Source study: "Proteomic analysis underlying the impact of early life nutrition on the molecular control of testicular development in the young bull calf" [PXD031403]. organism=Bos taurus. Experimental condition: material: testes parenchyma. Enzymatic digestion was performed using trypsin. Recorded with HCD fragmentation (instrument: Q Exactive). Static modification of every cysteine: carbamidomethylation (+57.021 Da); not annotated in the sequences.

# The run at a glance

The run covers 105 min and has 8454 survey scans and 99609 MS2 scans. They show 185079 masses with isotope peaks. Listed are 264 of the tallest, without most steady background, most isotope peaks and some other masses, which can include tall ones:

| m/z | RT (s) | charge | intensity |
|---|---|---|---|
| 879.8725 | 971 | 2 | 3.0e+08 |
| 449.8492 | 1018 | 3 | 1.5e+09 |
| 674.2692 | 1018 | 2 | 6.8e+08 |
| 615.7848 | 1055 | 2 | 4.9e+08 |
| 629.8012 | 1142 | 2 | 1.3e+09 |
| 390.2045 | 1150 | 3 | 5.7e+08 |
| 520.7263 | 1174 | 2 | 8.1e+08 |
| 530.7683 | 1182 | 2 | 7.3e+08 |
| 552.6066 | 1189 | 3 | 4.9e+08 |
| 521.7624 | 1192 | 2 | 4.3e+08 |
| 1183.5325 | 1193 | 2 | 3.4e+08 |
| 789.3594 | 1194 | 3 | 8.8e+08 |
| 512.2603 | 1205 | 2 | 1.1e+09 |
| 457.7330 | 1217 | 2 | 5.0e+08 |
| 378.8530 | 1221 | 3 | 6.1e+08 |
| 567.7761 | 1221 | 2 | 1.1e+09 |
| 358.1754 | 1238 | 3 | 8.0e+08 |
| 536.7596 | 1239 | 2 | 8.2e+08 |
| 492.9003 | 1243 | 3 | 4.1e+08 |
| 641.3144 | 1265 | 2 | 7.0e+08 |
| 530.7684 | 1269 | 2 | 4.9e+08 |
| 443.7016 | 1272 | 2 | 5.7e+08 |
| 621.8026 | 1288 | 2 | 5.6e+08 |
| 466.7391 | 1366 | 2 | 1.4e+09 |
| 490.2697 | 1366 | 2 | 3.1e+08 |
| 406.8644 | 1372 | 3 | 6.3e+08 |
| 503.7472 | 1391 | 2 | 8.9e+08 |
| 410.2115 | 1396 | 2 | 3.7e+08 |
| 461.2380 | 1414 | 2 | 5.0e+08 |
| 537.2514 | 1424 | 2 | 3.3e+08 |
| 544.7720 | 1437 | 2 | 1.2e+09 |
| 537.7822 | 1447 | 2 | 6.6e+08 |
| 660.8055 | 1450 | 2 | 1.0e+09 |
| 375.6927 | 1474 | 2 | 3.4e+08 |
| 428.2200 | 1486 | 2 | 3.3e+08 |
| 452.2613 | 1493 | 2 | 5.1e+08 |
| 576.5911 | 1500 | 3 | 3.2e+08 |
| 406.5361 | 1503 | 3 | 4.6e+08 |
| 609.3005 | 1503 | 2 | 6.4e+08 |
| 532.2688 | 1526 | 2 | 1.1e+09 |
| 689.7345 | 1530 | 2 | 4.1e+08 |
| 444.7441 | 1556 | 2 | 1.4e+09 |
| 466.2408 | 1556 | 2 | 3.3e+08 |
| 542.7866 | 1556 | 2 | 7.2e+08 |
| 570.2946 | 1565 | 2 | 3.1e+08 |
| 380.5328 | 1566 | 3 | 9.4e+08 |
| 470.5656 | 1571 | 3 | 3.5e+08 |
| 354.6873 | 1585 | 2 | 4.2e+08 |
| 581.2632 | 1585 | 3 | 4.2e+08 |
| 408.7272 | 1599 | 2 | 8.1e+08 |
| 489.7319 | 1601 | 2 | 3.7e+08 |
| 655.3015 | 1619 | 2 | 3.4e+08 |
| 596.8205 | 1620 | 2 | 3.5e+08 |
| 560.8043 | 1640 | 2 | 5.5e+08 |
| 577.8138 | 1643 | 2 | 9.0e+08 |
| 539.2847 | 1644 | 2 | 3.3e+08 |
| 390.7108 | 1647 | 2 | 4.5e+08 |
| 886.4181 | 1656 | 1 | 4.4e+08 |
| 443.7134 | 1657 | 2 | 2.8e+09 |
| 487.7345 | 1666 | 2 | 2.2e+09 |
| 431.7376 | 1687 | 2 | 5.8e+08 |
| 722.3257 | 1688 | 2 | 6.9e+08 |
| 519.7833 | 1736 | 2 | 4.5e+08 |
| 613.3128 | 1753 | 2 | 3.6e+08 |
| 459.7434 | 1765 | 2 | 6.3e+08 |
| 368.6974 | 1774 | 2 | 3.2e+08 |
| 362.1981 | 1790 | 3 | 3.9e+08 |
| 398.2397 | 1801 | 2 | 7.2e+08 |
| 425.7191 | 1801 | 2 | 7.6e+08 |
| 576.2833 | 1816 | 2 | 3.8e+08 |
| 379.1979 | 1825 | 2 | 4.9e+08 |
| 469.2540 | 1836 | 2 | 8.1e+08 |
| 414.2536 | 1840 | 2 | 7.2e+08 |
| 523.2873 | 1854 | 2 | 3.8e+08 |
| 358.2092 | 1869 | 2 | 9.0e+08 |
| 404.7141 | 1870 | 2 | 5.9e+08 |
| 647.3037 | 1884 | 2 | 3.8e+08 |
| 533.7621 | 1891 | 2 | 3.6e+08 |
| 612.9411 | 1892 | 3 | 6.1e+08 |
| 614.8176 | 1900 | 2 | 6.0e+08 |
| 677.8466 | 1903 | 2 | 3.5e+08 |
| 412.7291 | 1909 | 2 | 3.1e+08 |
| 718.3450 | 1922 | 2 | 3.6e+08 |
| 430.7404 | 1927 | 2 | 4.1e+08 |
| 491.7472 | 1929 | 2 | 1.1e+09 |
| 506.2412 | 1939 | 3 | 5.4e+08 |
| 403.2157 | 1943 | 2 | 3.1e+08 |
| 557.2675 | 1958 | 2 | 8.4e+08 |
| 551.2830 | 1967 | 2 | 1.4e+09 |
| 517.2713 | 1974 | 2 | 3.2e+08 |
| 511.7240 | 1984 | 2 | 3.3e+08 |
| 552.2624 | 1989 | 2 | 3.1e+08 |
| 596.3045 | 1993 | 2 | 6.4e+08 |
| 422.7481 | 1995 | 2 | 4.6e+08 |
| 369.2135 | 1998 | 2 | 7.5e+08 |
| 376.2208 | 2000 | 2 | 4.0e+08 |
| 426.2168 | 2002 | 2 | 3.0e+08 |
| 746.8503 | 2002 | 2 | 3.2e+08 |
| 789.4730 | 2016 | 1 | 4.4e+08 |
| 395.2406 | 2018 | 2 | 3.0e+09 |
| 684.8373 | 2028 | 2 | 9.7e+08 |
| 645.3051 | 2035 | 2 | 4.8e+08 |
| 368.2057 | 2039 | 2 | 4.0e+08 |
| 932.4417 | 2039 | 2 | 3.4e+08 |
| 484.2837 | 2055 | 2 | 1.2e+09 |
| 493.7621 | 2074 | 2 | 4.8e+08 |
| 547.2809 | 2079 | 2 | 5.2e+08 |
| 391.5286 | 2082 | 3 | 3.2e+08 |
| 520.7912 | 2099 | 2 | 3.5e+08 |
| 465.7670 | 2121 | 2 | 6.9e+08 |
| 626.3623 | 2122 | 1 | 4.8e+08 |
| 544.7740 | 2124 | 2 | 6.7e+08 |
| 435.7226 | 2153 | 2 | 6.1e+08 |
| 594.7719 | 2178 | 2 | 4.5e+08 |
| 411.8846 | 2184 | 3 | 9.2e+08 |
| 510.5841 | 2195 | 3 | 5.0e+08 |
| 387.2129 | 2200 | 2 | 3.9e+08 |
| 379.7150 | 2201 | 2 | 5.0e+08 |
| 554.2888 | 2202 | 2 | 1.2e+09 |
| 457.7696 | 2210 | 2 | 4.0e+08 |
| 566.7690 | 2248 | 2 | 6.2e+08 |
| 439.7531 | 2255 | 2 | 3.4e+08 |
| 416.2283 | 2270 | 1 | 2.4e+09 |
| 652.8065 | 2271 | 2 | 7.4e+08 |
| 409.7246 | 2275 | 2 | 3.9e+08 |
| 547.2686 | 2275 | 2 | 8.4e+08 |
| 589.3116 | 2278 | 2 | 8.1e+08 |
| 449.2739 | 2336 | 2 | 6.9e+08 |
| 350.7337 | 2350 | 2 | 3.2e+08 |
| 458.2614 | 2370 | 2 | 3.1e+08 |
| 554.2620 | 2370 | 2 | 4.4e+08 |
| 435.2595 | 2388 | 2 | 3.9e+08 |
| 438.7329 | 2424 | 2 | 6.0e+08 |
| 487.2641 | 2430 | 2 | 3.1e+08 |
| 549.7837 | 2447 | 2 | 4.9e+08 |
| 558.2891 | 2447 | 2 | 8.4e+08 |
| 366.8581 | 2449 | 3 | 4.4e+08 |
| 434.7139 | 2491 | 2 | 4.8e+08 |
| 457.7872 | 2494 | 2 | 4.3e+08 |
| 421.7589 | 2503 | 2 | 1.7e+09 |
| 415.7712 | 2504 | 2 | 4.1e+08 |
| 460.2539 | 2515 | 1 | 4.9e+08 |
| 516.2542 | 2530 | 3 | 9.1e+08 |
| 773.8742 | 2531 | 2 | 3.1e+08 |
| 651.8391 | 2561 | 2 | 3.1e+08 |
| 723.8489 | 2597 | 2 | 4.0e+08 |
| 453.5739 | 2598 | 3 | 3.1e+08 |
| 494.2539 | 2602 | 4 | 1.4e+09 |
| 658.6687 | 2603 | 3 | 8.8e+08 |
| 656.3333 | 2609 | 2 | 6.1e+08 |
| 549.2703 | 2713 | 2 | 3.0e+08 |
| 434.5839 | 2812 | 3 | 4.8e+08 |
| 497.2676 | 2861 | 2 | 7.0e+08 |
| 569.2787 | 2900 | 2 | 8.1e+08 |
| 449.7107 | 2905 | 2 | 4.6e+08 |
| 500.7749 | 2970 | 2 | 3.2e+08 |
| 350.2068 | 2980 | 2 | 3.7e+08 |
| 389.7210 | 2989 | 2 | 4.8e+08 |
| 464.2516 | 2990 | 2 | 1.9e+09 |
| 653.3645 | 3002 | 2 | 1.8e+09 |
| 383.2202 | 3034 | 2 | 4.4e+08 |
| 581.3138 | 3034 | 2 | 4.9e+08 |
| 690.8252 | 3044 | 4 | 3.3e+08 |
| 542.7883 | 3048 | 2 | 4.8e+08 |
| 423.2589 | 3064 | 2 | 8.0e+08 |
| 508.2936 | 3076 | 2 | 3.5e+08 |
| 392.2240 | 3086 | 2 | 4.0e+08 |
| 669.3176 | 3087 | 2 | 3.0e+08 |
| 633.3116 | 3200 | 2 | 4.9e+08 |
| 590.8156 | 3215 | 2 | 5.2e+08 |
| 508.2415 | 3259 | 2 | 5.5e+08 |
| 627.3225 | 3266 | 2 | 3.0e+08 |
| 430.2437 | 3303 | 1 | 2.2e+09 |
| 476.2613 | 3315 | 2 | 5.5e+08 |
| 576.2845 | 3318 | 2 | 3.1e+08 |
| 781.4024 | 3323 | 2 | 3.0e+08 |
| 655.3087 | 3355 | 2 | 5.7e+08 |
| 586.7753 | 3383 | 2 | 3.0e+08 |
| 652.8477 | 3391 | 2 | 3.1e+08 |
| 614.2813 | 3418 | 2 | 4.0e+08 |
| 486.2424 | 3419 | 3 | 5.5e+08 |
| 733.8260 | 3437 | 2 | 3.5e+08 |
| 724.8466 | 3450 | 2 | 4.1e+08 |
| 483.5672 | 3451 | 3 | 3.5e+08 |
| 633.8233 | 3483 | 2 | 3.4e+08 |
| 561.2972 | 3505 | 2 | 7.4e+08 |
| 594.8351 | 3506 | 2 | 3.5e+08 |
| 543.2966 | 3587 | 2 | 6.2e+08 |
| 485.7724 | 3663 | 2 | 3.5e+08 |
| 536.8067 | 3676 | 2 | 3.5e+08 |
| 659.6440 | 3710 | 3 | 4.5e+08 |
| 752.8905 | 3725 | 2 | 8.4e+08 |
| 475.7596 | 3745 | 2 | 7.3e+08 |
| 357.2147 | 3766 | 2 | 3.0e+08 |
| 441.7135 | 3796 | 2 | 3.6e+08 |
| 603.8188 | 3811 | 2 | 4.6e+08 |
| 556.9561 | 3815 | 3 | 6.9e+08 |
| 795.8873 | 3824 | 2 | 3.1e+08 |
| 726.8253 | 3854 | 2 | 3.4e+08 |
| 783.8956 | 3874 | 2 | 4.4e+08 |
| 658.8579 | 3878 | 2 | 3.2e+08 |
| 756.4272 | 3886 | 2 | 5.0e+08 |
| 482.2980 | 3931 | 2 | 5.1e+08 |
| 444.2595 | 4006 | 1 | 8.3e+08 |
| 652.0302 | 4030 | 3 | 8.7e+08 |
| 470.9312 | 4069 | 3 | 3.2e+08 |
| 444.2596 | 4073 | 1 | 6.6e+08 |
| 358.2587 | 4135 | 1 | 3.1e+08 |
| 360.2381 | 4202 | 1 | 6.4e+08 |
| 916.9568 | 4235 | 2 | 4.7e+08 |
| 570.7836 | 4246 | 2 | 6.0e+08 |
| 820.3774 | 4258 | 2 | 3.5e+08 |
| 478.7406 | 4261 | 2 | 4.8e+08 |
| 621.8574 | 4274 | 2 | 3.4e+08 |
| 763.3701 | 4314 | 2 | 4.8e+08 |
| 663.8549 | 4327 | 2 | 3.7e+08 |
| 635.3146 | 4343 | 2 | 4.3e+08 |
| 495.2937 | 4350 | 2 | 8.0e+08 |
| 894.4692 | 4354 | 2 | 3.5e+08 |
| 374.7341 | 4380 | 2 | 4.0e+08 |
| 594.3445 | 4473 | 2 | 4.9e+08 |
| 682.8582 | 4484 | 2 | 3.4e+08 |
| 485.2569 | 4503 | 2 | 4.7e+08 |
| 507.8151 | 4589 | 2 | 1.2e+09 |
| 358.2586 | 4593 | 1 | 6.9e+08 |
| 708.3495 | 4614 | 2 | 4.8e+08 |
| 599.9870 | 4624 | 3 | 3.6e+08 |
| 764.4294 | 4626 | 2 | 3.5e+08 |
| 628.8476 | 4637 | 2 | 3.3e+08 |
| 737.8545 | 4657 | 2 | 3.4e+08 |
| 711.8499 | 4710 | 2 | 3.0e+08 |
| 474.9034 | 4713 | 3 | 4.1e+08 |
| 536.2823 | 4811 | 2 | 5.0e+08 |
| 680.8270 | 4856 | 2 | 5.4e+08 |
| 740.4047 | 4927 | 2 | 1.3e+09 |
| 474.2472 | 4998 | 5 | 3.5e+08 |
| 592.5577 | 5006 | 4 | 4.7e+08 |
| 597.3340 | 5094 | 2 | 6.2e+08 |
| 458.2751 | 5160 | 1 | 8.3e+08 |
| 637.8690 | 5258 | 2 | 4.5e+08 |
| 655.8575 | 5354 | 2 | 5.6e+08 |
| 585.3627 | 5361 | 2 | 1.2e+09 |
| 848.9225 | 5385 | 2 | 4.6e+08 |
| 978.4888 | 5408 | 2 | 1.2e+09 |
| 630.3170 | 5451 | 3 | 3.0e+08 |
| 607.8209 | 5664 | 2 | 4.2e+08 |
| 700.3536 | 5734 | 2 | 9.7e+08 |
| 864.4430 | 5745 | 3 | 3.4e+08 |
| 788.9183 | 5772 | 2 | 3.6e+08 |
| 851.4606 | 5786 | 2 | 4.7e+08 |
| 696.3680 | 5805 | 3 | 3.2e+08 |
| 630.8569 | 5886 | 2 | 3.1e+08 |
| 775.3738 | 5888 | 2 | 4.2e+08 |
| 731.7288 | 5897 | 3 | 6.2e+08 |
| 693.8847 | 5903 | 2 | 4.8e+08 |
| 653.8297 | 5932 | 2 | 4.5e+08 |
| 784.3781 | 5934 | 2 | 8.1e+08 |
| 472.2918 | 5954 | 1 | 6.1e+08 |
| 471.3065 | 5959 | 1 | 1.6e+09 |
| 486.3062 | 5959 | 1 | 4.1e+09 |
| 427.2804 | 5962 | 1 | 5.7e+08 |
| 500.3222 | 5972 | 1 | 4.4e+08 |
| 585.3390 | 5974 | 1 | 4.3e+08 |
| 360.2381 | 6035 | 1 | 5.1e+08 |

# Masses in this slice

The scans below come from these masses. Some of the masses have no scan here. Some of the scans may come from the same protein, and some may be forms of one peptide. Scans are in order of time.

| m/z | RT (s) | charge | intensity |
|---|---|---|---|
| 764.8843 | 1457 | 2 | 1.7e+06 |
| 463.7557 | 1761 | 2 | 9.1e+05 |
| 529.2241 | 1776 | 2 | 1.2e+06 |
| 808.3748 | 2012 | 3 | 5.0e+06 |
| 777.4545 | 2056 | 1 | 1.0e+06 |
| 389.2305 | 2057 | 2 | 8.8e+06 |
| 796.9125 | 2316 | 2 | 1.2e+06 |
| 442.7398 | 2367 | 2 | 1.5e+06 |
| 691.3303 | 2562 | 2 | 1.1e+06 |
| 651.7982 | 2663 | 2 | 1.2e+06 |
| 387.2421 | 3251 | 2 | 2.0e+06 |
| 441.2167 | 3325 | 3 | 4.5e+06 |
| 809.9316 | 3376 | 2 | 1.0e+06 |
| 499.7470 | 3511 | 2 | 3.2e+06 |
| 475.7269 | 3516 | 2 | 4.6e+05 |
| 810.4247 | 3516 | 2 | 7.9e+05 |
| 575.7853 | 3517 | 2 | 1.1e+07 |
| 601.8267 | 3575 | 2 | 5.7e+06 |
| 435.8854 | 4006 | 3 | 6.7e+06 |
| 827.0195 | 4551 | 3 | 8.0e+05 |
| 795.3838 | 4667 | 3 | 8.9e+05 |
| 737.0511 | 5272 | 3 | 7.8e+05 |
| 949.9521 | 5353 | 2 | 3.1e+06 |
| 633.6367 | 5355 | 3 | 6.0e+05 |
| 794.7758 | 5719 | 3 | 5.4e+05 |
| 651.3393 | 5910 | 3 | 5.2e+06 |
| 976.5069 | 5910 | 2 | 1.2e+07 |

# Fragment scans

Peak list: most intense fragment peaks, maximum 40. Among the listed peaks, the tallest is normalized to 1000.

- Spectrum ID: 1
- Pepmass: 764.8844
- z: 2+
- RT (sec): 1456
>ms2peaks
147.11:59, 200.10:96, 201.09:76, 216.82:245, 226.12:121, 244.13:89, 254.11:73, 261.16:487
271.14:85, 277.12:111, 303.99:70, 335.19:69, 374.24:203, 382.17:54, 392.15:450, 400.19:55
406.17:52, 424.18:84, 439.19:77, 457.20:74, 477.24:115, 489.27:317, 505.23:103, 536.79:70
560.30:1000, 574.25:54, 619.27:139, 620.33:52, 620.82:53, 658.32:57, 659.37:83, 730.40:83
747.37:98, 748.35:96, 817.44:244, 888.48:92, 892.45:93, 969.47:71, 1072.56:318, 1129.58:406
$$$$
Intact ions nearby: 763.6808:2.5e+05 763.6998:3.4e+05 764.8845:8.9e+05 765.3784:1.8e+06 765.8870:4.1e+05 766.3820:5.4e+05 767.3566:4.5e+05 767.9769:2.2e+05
Best match: EAAQGPSASAVPQSTK
Chance of being right: 99%
From: Zinc finger protein 830 (ZNF830, A3KN01)
Peak annotations: 147.11 = y1 +K; 335.19 = y3 +ST; 560.30 = y5 +PQ; 659.37 = y6 +V; 730.40 = y7 +A; 817.44 = y8 +S; 888.48 = y9 +A; 1072.56 = y11 +PS; 536.79 = y11^2+; 1129.58 = y12 +G; 201.09 = b2 +EA; 400.19 = b4 +AQ; 457.20 = b5 +G; 969.47 = b11; 254.11 = b3-H2O; 382.17 = b4-H2O; 439.19 = b5-H2O; 244.13 = a3; 200.10 = int(AQ); 226.12 = int(PQ); 271.14 = int(AAQ)

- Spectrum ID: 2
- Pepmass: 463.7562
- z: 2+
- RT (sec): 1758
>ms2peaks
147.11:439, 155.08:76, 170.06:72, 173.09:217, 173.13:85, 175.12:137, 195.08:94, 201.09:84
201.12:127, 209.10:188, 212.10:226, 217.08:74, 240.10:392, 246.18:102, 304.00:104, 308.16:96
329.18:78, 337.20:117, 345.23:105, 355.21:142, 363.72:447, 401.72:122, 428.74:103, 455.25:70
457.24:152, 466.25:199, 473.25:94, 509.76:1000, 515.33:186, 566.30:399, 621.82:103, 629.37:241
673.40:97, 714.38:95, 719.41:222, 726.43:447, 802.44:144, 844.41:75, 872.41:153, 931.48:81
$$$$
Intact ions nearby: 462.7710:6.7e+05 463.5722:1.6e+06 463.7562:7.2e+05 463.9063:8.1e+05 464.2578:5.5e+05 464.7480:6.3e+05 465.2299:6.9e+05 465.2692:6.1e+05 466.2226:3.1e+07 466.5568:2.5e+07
Best match: AEPNGLAVR
Chance of being right: 99%
From: non-specific serine/threonine protein kinase (WNK1, E1BN63)
Peak annotations: 175.12 = y1 +R; 345.23 = y3 +AV; 515.33 = y5 +GL; 629.37 = y6 +N; 726.43 = y7 +P; 363.72 = y7^2+; 201.09 = b2 +AE; 355.21 = y7-NH3^2+; 173.09 = a2

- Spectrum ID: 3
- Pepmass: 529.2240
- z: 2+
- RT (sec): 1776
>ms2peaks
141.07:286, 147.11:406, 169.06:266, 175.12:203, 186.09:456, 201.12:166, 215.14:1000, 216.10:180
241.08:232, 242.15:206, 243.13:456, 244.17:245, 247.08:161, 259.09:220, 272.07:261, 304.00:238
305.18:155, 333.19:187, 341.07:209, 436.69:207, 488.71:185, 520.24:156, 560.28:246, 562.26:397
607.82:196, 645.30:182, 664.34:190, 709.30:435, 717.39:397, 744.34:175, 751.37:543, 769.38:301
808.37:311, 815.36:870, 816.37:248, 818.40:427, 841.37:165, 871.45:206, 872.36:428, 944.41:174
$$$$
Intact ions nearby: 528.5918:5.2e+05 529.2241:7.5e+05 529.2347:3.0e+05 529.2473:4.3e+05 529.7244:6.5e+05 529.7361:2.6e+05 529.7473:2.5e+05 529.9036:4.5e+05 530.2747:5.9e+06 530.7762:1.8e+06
Best match: ANYM(ox)DNWK
Chance of being right: 99%
From: Nucleoporin SEH1 (SEH1L, A7YY75)
Peak annotations: 147.11 = y1 +K; 333.19 = y2 +W; 562.26 = y4 +DN; 709.30 = y5 +M(ox); 872.36 = y6 +Y; 436.69 = y6^2+; 186.09 = b2 +AN; 645.30 = y5-CH4SO; 169.06 = b2-NH3

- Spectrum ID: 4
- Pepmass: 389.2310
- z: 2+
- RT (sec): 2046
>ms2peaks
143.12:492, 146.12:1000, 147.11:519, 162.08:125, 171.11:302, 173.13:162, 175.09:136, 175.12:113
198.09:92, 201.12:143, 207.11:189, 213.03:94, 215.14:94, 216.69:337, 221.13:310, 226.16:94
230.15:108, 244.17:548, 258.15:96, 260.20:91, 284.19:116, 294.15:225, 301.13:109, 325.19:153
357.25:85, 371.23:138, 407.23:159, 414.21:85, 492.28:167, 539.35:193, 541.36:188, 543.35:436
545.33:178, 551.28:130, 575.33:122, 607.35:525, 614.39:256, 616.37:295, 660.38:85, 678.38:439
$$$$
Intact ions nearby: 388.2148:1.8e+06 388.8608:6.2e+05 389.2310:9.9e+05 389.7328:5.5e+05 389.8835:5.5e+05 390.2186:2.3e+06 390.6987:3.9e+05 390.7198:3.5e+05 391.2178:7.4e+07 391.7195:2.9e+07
Best match: VASLLM(ox)K
Chance of being right: 99%
From: Hypoxanthine-guanine phosphoribosyltransferase (HPRT1, Q3SZ18)
Peak annotations: 147.11 = y1 +K; 294.15 = y2 +M(ox); 407.23 = y3 +L; 607.35 = y5 +SL; 678.38 = y6 +A; 171.11 = b2 +VA; 258.15 = b3 +S; 371.23 = b4 +L; 543.35 = y5-CH4SO; 614.39 = y6-CH4SO; 660.38 = y6-H2O; 143.12 = a2; 230.15 = a3

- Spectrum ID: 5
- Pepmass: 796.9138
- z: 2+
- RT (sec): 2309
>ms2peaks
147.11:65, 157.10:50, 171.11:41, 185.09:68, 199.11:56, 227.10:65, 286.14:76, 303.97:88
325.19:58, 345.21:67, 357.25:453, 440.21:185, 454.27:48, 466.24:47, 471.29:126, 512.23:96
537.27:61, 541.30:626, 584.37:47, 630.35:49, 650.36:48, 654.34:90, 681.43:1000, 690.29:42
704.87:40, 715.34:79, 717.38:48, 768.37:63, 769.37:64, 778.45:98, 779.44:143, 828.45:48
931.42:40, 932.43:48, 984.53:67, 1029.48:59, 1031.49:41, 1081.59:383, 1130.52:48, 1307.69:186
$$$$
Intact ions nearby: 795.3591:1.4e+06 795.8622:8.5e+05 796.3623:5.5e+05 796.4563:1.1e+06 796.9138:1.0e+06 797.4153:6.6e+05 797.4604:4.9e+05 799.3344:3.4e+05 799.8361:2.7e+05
Best match: SPTPEPPAVSPSTPTK
Chance of being right: 99%
From: MYB binding protein 1a (MYBBP1A, E1BKX3)
Peak annotations: 147.11 = y1 +K; 345.21 = y3 +PT; 630.35 = y6 +PST; 717.38 = y7 +S; 984.53 = y10 +PAV; 1081.59 = y11 +P; 541.30 = y11^2+; 1307.69 = y13 +PE; 654.34 = y13^2+; 704.87 = y14^2+ +T; 185.09 = b2 +SP; 286.14 = b3 +T; 512.23 = b5 +PE; 157.10 = a2

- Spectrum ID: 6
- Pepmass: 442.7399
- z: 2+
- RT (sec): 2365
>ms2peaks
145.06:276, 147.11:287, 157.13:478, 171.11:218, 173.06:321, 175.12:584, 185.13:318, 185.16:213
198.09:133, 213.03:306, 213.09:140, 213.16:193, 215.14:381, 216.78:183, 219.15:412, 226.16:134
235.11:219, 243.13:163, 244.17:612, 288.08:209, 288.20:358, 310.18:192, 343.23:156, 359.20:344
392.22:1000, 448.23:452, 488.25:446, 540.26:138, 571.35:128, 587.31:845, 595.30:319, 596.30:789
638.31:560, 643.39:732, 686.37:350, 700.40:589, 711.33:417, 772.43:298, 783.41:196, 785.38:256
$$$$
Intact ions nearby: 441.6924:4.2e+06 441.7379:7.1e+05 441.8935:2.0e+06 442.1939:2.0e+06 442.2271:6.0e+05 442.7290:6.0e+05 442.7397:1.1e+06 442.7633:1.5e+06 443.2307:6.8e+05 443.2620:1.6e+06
Best match: TPDLDVPK
Chance of being right: 99%
From: WD repeat-containing protein 44 (WDR44, Q9XSC3)
Peak annotations: 147.11 = y1 +K; 244.17 = y2 +P; 343.23 = y3 +V; 571.35 = y5 +LD; 686.37 = y6 +D; 392.22 = y7^2+ +P; 226.16 = y2-H2O; 171.11 = a2

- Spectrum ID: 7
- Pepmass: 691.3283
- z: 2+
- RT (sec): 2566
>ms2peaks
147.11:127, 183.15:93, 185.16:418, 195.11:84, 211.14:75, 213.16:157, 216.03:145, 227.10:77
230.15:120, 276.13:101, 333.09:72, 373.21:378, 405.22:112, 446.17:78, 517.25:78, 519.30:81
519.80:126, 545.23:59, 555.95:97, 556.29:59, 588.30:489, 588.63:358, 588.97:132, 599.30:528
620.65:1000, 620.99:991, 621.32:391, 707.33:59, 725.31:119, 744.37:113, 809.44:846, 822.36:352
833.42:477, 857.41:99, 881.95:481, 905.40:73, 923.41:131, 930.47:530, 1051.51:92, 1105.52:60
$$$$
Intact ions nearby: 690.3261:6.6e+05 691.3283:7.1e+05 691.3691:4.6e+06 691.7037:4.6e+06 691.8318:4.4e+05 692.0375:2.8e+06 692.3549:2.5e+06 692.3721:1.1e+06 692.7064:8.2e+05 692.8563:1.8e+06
Best match: unassigned

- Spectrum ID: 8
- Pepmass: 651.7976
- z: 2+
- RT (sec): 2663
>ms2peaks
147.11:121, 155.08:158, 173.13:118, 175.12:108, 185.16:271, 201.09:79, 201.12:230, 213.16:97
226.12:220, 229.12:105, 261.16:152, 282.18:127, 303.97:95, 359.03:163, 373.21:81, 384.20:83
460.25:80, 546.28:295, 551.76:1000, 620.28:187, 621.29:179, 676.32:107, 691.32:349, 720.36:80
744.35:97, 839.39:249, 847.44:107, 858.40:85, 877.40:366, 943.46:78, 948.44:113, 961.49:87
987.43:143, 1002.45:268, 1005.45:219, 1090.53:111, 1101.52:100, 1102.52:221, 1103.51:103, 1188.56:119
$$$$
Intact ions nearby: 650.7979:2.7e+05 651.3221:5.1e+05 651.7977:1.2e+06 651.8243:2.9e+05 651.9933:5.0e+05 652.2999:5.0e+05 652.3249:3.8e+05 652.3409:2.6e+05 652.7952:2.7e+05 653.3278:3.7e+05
Best match: EAPGAWACGVER
Chance of being right: 99%
From: Thrombomodulin (THBD, P06579)
Peak annotations: 175.12 = y1 +R; 460.25 = y4 +GVE; 620.28 = y5 +C; 691.32 = y6 +A; 877.40 = y7 +W; 948.44 = y8 +A; 1005.45 = y9 +G; 551.76 = y10^2+ +P; 201.09 = b2 +EA; 155.08 = int(PG); 226.12 = int(APG); 229.12 = int(VE)
Another precursor seems to contribute: ISVYYNEATGGK, 2+, precursor 651.32. Ions: 147.11 = y1; 201.12 = b2; 261.16 = y3; 676.32 = y7; 839.39 = y8; 1002.45 = y9; 1101.52 = y10; 1188.56 = y11

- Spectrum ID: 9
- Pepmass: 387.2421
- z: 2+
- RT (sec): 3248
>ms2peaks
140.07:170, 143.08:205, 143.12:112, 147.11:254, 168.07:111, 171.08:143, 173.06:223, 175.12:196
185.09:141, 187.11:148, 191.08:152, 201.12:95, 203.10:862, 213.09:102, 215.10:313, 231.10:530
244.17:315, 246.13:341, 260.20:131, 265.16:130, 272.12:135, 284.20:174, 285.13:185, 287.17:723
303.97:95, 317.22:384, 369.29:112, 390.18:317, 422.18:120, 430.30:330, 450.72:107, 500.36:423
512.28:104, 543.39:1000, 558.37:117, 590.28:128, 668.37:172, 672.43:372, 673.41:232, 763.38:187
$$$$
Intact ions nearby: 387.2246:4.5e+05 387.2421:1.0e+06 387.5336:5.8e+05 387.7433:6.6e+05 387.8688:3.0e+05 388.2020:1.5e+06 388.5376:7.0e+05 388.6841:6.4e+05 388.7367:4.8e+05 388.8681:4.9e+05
Best match: TELLGLK
Chance of being right: 99%
From: Ubiquinol-cytochrome c reductase complex assembly factor 6 (UQCC6, G3N1R3)
Peak annotations: 147.11 = y1 +K; 260.20 = y2 +L; 317.22 = y3 +G; 430.30 = y4 +L; 543.39 = y5 +L; 672.43 = y6 +E; 231.10 = b2 +TE; 213.09 = b2-H2O; 203.10 = a2; 284.20 = int(LLG)

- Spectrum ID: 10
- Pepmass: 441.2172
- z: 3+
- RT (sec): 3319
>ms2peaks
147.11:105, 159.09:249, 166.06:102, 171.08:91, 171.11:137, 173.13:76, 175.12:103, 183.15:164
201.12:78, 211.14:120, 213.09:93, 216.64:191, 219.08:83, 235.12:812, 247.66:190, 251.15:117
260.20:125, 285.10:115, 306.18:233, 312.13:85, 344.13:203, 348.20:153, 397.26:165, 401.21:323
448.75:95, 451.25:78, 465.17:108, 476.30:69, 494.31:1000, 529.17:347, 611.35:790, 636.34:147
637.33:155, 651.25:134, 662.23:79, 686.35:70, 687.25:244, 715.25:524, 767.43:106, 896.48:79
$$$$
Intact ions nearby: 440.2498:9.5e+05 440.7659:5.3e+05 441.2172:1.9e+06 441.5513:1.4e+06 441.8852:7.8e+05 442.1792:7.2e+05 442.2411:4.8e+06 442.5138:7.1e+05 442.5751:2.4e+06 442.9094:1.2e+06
Best match: HM(ox)EDWIPHLK
Chance of being right: 99%
From: Epoxide hydrolase 2 (EPHX2, A0ABI0NXD2)
Peak annotations: 147.11 = y1 +K; 260.20 = y2 +L; 397.26 = y3 +H; 494.31 = y4 +P; 247.66 = y4^2+; 285.10 = b2 +HM(ox); 529.17 = b4 +ED; 715.25 = b5 +W; 476.30 = y4-H2O; 465.17 = b4-CH4SO; 651.25 = b5-CH4SO; 687.25 = a5; 348.20 = int(IPH); 159.09 = immonium W

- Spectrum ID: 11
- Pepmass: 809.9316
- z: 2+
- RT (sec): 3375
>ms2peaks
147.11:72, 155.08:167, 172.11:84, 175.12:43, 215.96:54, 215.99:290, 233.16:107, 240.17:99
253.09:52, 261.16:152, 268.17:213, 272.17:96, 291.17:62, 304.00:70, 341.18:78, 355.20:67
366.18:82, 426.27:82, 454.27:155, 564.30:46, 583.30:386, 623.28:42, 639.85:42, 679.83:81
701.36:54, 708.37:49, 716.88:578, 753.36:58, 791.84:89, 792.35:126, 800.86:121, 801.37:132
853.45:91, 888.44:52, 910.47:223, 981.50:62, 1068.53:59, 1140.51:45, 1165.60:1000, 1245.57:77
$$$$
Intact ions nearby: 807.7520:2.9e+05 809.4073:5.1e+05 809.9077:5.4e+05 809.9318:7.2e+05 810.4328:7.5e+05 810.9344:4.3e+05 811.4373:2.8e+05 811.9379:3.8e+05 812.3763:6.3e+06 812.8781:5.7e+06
Best match: VSPGLPSAGPENGALPR
Chance of being right: 99%
From: LIM domain-containing protein 1 (LIMD1, G5E5X0)
Peak annotations: 175.12 = y1 +R; 272.17 = y2 +P; 853.45 = y8; 910.47 = y9 +G; 1068.53 = y11 +SA; 1165.60 = y12 +P; 583.30 = y12^2+; 639.85 = y13^2+ +L; 716.88 = y15^2+ +PG; 341.18 = b4; 454.27 = b5 +L; 708.37 = y15-NH3^2+; 426.27 = a5; 155.08 = int(PG); 268.17 = int(PGL); 355.20 = int(SPGL)

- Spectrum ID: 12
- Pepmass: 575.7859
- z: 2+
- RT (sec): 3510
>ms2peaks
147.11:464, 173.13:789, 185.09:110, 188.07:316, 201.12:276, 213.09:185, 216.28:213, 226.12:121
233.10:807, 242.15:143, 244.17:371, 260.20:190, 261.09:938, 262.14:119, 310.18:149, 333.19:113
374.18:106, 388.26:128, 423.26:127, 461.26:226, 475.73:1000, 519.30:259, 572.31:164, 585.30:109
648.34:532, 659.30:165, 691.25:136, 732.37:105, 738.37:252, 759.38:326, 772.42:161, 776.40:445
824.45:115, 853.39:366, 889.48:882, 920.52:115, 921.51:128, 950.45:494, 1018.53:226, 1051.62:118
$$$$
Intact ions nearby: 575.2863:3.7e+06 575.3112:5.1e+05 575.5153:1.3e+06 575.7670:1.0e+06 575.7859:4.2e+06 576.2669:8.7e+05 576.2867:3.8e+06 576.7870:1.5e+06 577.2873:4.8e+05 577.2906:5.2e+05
Best match: SLPDAEDYIK
Chance of being right: 95%
From: Cartilage-associated protein (CRTAP, E1BJ75)
Peak annotations: 147.11 = y1 +K; 260.20 = y2 +I; 423.26 = y3 +Y; 738.37 = y6 +AED; 853.39 = y7 +D; 950.45 = y8 +P; 475.73 = y8^2+; 201.12 = b2 +SL; 173.13 = a2; 691.25 = int(PDAEDY)
Another precursor seems to contribute: MEIQEMQLK, 2+, precursor 575.29. Ions: 261.09 = b2; 374.18 = b3; 388.26 = y3; 519.30 = y4; 648.34 = y5; 776.40 = y6; 889.48 = y7; 1018.53 = y8

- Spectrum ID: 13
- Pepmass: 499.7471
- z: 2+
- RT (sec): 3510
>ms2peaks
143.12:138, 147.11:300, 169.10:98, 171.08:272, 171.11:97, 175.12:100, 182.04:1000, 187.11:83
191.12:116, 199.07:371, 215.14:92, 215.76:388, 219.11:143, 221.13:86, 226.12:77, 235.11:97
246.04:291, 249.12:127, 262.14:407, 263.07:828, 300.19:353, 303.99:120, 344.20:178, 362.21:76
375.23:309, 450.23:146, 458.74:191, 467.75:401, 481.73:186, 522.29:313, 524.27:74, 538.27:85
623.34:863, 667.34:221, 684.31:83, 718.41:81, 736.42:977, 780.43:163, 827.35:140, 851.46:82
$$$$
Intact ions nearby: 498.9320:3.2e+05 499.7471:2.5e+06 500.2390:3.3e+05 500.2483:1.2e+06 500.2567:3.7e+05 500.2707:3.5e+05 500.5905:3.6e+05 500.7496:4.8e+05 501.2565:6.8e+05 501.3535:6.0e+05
Best match: DM(ox)ITFLDK
Chance of being right: 99%
From: Epoxide hydrolase 2 (EPHX2, A0ABI0NXD2)
Peak annotations: 147.11 = y1 +K; 262.14 = y2 +D; 375.23 = y3 +L; 522.29 = y4 +F; 623.34 = y5 +T; 736.42 = y6 +I; 263.07 = b2 +DM(ox); 718.41 = y6-H2O; 199.07 = b2-CH4SO; 467.75 = precursor-CH4SO^2+; 215.14 = int(IT); 221.13 = int(TF-CO); 249.12 = int(TF); 344.20 = int(ITF-H2O); 362.21 = int(ITF)

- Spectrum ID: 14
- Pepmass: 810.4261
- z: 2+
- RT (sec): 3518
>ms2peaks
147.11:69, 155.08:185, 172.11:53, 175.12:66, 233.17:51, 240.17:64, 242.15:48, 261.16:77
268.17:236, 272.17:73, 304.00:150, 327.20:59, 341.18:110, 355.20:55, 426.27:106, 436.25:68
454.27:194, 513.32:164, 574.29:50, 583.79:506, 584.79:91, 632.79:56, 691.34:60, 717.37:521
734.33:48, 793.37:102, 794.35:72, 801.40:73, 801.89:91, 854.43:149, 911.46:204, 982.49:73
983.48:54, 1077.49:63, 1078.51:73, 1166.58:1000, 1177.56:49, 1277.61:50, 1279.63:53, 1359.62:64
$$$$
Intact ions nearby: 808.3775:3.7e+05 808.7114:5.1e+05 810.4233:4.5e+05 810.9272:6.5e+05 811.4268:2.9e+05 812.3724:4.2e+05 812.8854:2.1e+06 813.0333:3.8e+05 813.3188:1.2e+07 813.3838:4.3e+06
Compared with scan 11, this peptide measures about 0.99 Da heavier. Shared peaks include scan 11's b4, b5, y1 and y2. Shifted by that mass, divided by the ion's charge: scan 11's y8 to 854.43, y9 to 911.46, y12 to 1166.58, y12^2+ to 583.79, y15^2+ to 717.37.
Best match: VSPGLPSAGPEN(deam)GALPR
Chance of being right: 95%
From: LIM domain-containing protein 1 (LIMD1, G5E5X0)
Peak annotations: 175.12 = y1 +R; 272.17 = y2 +P; 513.32 = y5 +GAL; 854.43 = y8 +PEN(deam); 911.46 = y9 +G; 982.49 = y10 +A; 1166.58 = y12 +PS; 583.79 = y12^2+; 717.37 = y15^2+ +PGL; 341.18 = b4; 454.27 = b5 +L; 436.25 = b5-H2O; 426.27 = a5; 155.08 = int(PG); 242.15 = int(GAL); 268.17 = int(PGL); 355.20 = int(SPGL)

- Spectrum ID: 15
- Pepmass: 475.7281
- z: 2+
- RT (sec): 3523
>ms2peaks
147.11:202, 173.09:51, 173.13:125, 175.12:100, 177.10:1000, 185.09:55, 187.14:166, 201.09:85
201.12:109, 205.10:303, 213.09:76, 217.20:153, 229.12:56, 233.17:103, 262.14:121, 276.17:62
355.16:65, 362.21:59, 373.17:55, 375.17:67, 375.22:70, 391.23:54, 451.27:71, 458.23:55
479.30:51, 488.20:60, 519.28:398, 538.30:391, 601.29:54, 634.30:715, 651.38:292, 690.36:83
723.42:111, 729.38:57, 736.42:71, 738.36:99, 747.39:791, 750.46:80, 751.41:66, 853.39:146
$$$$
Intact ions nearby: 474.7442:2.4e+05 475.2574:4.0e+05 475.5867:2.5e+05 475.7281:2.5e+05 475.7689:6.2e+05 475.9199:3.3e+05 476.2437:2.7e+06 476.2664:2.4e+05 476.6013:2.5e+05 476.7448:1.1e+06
Relative to scan 12, this peptide measures about 200.12 Da lighter. The two peak together, so the shorter may have broken off the longer in the ion source. Shared peaks include that scan's y1, y6 and y7.
Best match: PDAEDYIK
Chance of being right: 55%
From: Cartilage-associated protein (CRTAP, E1BJ75), if the peptide is right
Peak annotations: 147.11 = y1 +K; 738.36 = y6; 853.39 = y7 +D; 213.09 = b2 +PD; 185.09 = a2

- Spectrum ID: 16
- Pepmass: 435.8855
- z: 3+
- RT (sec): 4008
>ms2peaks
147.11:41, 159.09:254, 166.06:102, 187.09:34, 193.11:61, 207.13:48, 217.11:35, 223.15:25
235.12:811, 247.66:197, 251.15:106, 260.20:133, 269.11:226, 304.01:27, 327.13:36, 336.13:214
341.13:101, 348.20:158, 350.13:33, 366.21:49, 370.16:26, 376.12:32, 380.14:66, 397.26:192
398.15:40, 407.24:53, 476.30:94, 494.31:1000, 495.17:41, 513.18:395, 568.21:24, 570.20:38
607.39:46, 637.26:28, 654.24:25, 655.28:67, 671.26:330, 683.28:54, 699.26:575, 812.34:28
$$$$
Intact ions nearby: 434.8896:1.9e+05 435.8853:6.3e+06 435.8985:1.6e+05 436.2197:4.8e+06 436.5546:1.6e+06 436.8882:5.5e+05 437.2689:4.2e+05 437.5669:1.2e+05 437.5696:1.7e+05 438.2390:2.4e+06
Compared with scan 10, this peptide measures about 16.00 Da lighter. The peaks in common include that scan's y1, y2, y3, y4 and y4^2+. Moved by the same mass: that scan's b2 to 269.11, b4 to 513.18, b5 to 699.26.
Best match: HMEDWIPHLK
Chance of being right: 99%
From: Epoxide hydrolase 2 (EPHX2, A0ABI0NXD2)
Peak annotations: 147.11 = y1 +K; 260.20 = y2 +L; 397.26 = y3 +H; 494.31 = y4 +P; 247.66 = y4^2+; 607.39 = y5 +I; 269.11 = b2 +HM; 398.15 = b3 +E; 513.18 = b4 +D; 699.26 = b5 +W; 350.13 = b5^2+; 812.34 = b6 +I; 476.30 = y4-H2O; 380.14 = b3-H2O; 341.13 = b5-H2O^2+; 671.26 = a5; 207.13 = int(PH-CO); 223.15 = int(HL-CO); 235.12 = int(PH); 251.15 = int(HL); 348.20 = int(IPH); 376.12 = int(MED); 159.09 = immonium W

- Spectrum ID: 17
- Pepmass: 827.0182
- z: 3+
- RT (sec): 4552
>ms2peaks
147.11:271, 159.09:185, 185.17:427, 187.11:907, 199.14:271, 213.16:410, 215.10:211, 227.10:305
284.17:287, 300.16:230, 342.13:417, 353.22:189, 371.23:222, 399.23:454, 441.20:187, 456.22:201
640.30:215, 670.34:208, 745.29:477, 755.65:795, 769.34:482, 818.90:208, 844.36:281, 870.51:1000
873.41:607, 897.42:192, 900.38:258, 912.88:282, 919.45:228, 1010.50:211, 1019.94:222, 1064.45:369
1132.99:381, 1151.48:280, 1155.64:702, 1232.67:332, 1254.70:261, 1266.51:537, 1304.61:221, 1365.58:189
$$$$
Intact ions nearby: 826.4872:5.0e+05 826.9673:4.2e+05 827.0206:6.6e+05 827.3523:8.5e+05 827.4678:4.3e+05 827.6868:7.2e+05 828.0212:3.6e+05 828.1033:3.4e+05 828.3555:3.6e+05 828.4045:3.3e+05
Best match: DVPEDVAQEMVDSGYVCEGDHK
Chance of being right: 99%
From: non-specific serine/threonine protein kinase (WNK1, E1BN63)
Peak annotations: 147.11 = y1 +K; 284.17 = y2 +H; 456.22 = y4 +GD; 745.29 = y6 +CE; 844.36 = y7 +V; 1064.45 = y9 +GY; 1151.48 = y10 +S; 1266.51 = y11 +D; 1365.58 = y12 +V; 912.88 = y16^2+; 1019.94 = y18^2+ +DV; 1132.99 = y20^2+ +PE; 755.65 = y20^3+; 215.10 = b2 +DV; 441.20 = b4 +PE; 187.11 = a2; 342.13 = int(PED); 640.30 = int(PEDVAQ)
Another precursor seems to contribute: VVAEVGDIPTALVQNK, 2+, precursor 826.97. Ions: 199.14 = b2; 399.23 = b4; 670.34 = b7; 870.51 = y8; 1155.64 = y11; 1254.70 = y12

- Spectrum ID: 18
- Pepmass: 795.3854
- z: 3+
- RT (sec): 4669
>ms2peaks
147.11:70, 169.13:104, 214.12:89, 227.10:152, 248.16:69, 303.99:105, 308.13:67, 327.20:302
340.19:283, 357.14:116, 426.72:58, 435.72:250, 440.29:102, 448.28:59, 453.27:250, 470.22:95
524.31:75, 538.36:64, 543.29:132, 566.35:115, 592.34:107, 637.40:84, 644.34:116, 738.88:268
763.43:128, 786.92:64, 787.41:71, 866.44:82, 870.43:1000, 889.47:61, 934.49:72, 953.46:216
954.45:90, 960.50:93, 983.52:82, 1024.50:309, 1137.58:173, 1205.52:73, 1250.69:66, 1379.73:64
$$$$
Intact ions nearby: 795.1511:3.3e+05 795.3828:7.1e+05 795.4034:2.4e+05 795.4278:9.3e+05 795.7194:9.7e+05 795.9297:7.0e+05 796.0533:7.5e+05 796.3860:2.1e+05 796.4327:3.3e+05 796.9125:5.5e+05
Best match: EGASSWASDGSLGPVLPETPSSPR
Chance of being right: 60%
From: LIM domain-containing protein 1 (LIMD1, G5E5X0), if the peptide is right
Peak annotations: 543.29 = y5; 644.34 = y6 +T; 870.43 = y8 +PE; 435.72 = y8^2+; 983.52 = y9 +L; 1205.52 = b13; 426.72 = y8-H2O^2+; 738.88 = y15-NH3^2+; 340.19 = int(LPE)

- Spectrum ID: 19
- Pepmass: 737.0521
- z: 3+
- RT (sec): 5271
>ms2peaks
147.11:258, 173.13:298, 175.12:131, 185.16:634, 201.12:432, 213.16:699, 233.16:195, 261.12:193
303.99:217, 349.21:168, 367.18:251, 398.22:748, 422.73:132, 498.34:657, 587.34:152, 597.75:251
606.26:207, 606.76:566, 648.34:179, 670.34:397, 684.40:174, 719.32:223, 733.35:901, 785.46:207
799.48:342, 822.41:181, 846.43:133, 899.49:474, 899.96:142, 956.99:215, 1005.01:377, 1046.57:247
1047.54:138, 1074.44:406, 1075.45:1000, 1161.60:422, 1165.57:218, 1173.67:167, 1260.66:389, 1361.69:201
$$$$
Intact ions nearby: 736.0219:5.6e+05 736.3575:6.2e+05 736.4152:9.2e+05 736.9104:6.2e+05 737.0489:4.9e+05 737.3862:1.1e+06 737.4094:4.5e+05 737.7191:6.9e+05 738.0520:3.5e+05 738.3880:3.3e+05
Best match: LSPNSLVHPVMSTLPELSCK
Chance of being right: 90%
From: LIM domain-containing protein 1 (LIMD1, G5E5X0)
Peak annotations: 147.11 = y1 +K; 733.35 = y6; 367.18 = y6^2+; 1361.69 = y12; 1005.01 = y18^2+; 670.34 = y18^3+; 201.12 = b2 +LS; 173.13 = a2
Another precursor seems to contribute: VIVDFNTADPLIR, 2+, precursor 736.91. Ions: 175.12 = y1; 213.16 = b2; 498.34 = y4; 684.40 = y6; 899.49 = y8; 1161.60 = y10; 1260.66 = y11

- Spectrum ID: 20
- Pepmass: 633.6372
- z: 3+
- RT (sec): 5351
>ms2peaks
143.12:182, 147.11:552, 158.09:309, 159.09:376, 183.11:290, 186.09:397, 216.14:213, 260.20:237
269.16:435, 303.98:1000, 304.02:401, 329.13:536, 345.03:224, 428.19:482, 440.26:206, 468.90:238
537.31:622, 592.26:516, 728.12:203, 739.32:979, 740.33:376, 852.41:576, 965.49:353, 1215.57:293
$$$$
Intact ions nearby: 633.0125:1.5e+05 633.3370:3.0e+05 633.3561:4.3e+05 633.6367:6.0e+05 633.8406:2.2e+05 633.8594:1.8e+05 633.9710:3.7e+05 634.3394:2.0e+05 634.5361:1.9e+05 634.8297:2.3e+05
Best match: NAAPCAVSYLLFDQSDK
Chance of being right: 90%
From: Cartilage-associated protein (CRTAP, E1BJ75)
Peak annotations: 147.11 = y1 +K; 592.26 = y5; 739.32 = y6 +F; 852.41 = y7 +L; 965.49 = y8 +L; 1215.57 = y10 +SY; 186.09 = b2 +NA; 158.09 = a2; 329.13 = int(APC); 428.19 = int(PCAV)

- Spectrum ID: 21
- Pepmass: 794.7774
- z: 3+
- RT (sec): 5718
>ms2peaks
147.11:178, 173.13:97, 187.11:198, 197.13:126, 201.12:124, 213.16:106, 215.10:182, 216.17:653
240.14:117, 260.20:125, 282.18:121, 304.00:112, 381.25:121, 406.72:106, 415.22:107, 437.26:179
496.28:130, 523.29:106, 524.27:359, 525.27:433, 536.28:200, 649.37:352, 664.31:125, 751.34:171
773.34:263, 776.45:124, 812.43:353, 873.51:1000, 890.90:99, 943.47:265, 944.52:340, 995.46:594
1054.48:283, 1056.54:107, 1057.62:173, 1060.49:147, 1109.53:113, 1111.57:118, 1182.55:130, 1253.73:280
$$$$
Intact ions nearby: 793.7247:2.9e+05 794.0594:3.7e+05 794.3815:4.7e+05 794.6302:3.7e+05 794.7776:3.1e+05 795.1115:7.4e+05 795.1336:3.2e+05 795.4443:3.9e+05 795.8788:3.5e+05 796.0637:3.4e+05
Best match: DVLSVSQVTEAPVLAPTSTAGVLK
Chance of being right: 90%
From: non-specific serine/threonine protein kinase (WNK1, E1BN63)
Peak annotations: 147.11 = y1 +K; 260.20 = y2 +L; 776.45 = y8; 873.51 = y9 +P; 437.26 = y9^2+; 944.52 = y10 +A; 1057.62 = y11 +L; 1253.73 = y13 +PV; 215.10 = b2 +DV; 415.22 = b4 +LS; 496.28 = b5-H2O; 1111.57 = b11-H2O; 187.11 = a2; 282.18 = int(LAP); 381.25 = int(APVL)

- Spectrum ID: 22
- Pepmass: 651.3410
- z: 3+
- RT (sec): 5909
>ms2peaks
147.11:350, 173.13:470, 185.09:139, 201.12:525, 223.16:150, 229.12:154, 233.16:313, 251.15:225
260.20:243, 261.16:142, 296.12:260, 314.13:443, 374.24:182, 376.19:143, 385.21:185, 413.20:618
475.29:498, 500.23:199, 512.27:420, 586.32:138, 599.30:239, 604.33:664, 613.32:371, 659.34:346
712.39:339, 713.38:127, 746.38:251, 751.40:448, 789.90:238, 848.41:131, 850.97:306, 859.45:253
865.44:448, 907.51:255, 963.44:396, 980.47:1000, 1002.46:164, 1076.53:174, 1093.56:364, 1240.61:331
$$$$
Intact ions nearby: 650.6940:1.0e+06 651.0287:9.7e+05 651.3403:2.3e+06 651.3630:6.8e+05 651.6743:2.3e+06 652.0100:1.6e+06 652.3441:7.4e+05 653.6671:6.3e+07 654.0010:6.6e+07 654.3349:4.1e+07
Best match: ISPSEVVFLDNFETNLK
Chance of being right: 99%
From: Epoxide hydrolase 2 (EPHX2, A0ABI0NXD2)
Peak annotations: 147.11 = y1 +K; 260.20 = y2 +L; 374.24 = y3 +N; 475.29 = y4 +T; 604.33 = y5 +E; 751.40 = y6 +F; 865.44 = y7 +N; 980.47 = y8 +D; 1093.56 = y9 +L; 1240.61 = y10 +F; 201.12 = b2 +IS; 385.21 = b4 +PS; 613.32 = b6 +EV; 712.39 = b7 +V; 859.45 = b8 +F; 586.32 = y5-H2O; 848.41 = y7-NH3; 963.44 = y8-NH3; 1076.53 = y9-NH3; 173.13 = a2; 185.09 = int(SP); 229.12 = int(EV); 233.16 = int(FL-CO); 261.16 = int(FL); 296.12 = int(PSE-H2O); 314.13 = int(PSE); 376.19 = int(FLD); 413.20 = int(PSEV); 512.27 = int(PSEVV); 659.34 = int(PSEVVF)

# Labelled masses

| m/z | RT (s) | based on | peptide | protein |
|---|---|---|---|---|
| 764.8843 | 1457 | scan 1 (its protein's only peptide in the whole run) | EAAQGPSASAVPQSTK | ZNF830 (rests on one peptide) |
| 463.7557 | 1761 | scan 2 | AEPNGLAVR | WNK1 |
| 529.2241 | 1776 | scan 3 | ANYM(ox)DNWK | SEH1L |
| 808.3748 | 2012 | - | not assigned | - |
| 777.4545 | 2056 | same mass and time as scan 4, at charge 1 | VASLLM(ox)K | HPRT1 |
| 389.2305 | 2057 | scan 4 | VASLLM(ox)K | HPRT1 |
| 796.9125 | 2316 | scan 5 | SPTPEPPAVSPSTPTK | MYBBP1A |
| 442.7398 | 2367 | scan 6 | TPDLDVPK | WDR44 |
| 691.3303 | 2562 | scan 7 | not assigned | - |
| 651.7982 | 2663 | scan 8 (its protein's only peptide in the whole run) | EAPGAWACGVER | THBD (rests on one peptide) |
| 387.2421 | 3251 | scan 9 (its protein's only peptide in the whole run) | TELLGLK | UQCC6 (rests on one peptide) |
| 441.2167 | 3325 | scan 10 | HM(ox)EDWIPHLK | EPHX2 |
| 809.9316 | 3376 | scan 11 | VSPGLPSAGPENGALPR | LIMD1 |
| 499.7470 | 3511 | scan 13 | DM(ox)ITFLDK | EPHX2 |
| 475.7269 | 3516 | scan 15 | PDAEDYIK (uncertain) | CRTAP, if the peptide is right |
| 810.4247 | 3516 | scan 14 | VSPGLPSAGPEN(deam)GALPR | LIMD1 |
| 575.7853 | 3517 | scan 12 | SLPDAEDYIK | CRTAP |
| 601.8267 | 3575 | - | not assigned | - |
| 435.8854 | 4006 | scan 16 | HMEDWIPHLK | EPHX2 |
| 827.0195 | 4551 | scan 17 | DVPEDVAQEMVDSGYVCEGDHK | WNK1 |
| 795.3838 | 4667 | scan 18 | EGASSWASDGSLGPVLPETPSSPR (uncertain) | LIMD1, if the peptide is right |
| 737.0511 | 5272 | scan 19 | LSPNSLVHPVMSTLPELSCK | LIMD1 |
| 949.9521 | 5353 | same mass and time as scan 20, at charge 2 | NAAPCAVSYLLFDQSDK | CRTAP |
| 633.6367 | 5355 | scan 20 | NAAPCAVSYLLFDQSDK | CRTAP |
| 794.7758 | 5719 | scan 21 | DVLSVSQVTEAPVLAPTSTAGVLK | WNK1 |
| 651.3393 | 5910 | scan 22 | ISPSEVVFLDNFETNLK | EPHX2 |
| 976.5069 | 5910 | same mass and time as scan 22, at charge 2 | ISPSEVVFLDNFETNLK | EPHX2 |

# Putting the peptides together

- Scans 2, 17 and 21: 3 peptides of non-specific serine/threonine protein kinase (WNK1, E1BN63). These scans cover residues 536-557, 1836-1859 and 1910-1918 of its 2379 residues.
- Scans 10, 13, 16 and 22: 3 peptides of Epoxide hydrolase 2 (EPHX2, A0ABI0NXD2). These scans cover residues 175-191, 316-323 and 506-515 of its 555 residues.
- Scans 11, 14 and 19: 2 peptides of LIM domain-containing protein 1 (LIMD1, G5E5X0). These scans cover residues 270-286 and 381-400 of its 674 residues. Scan 18 may belong here too.
- Scans 12 and 20: 2 peptides of Cartilage-associated protein (CRTAP, E1BJ75). These scans cover residues 190-199 and 313-329 of its 401 residues. Scan 15 may belong here too.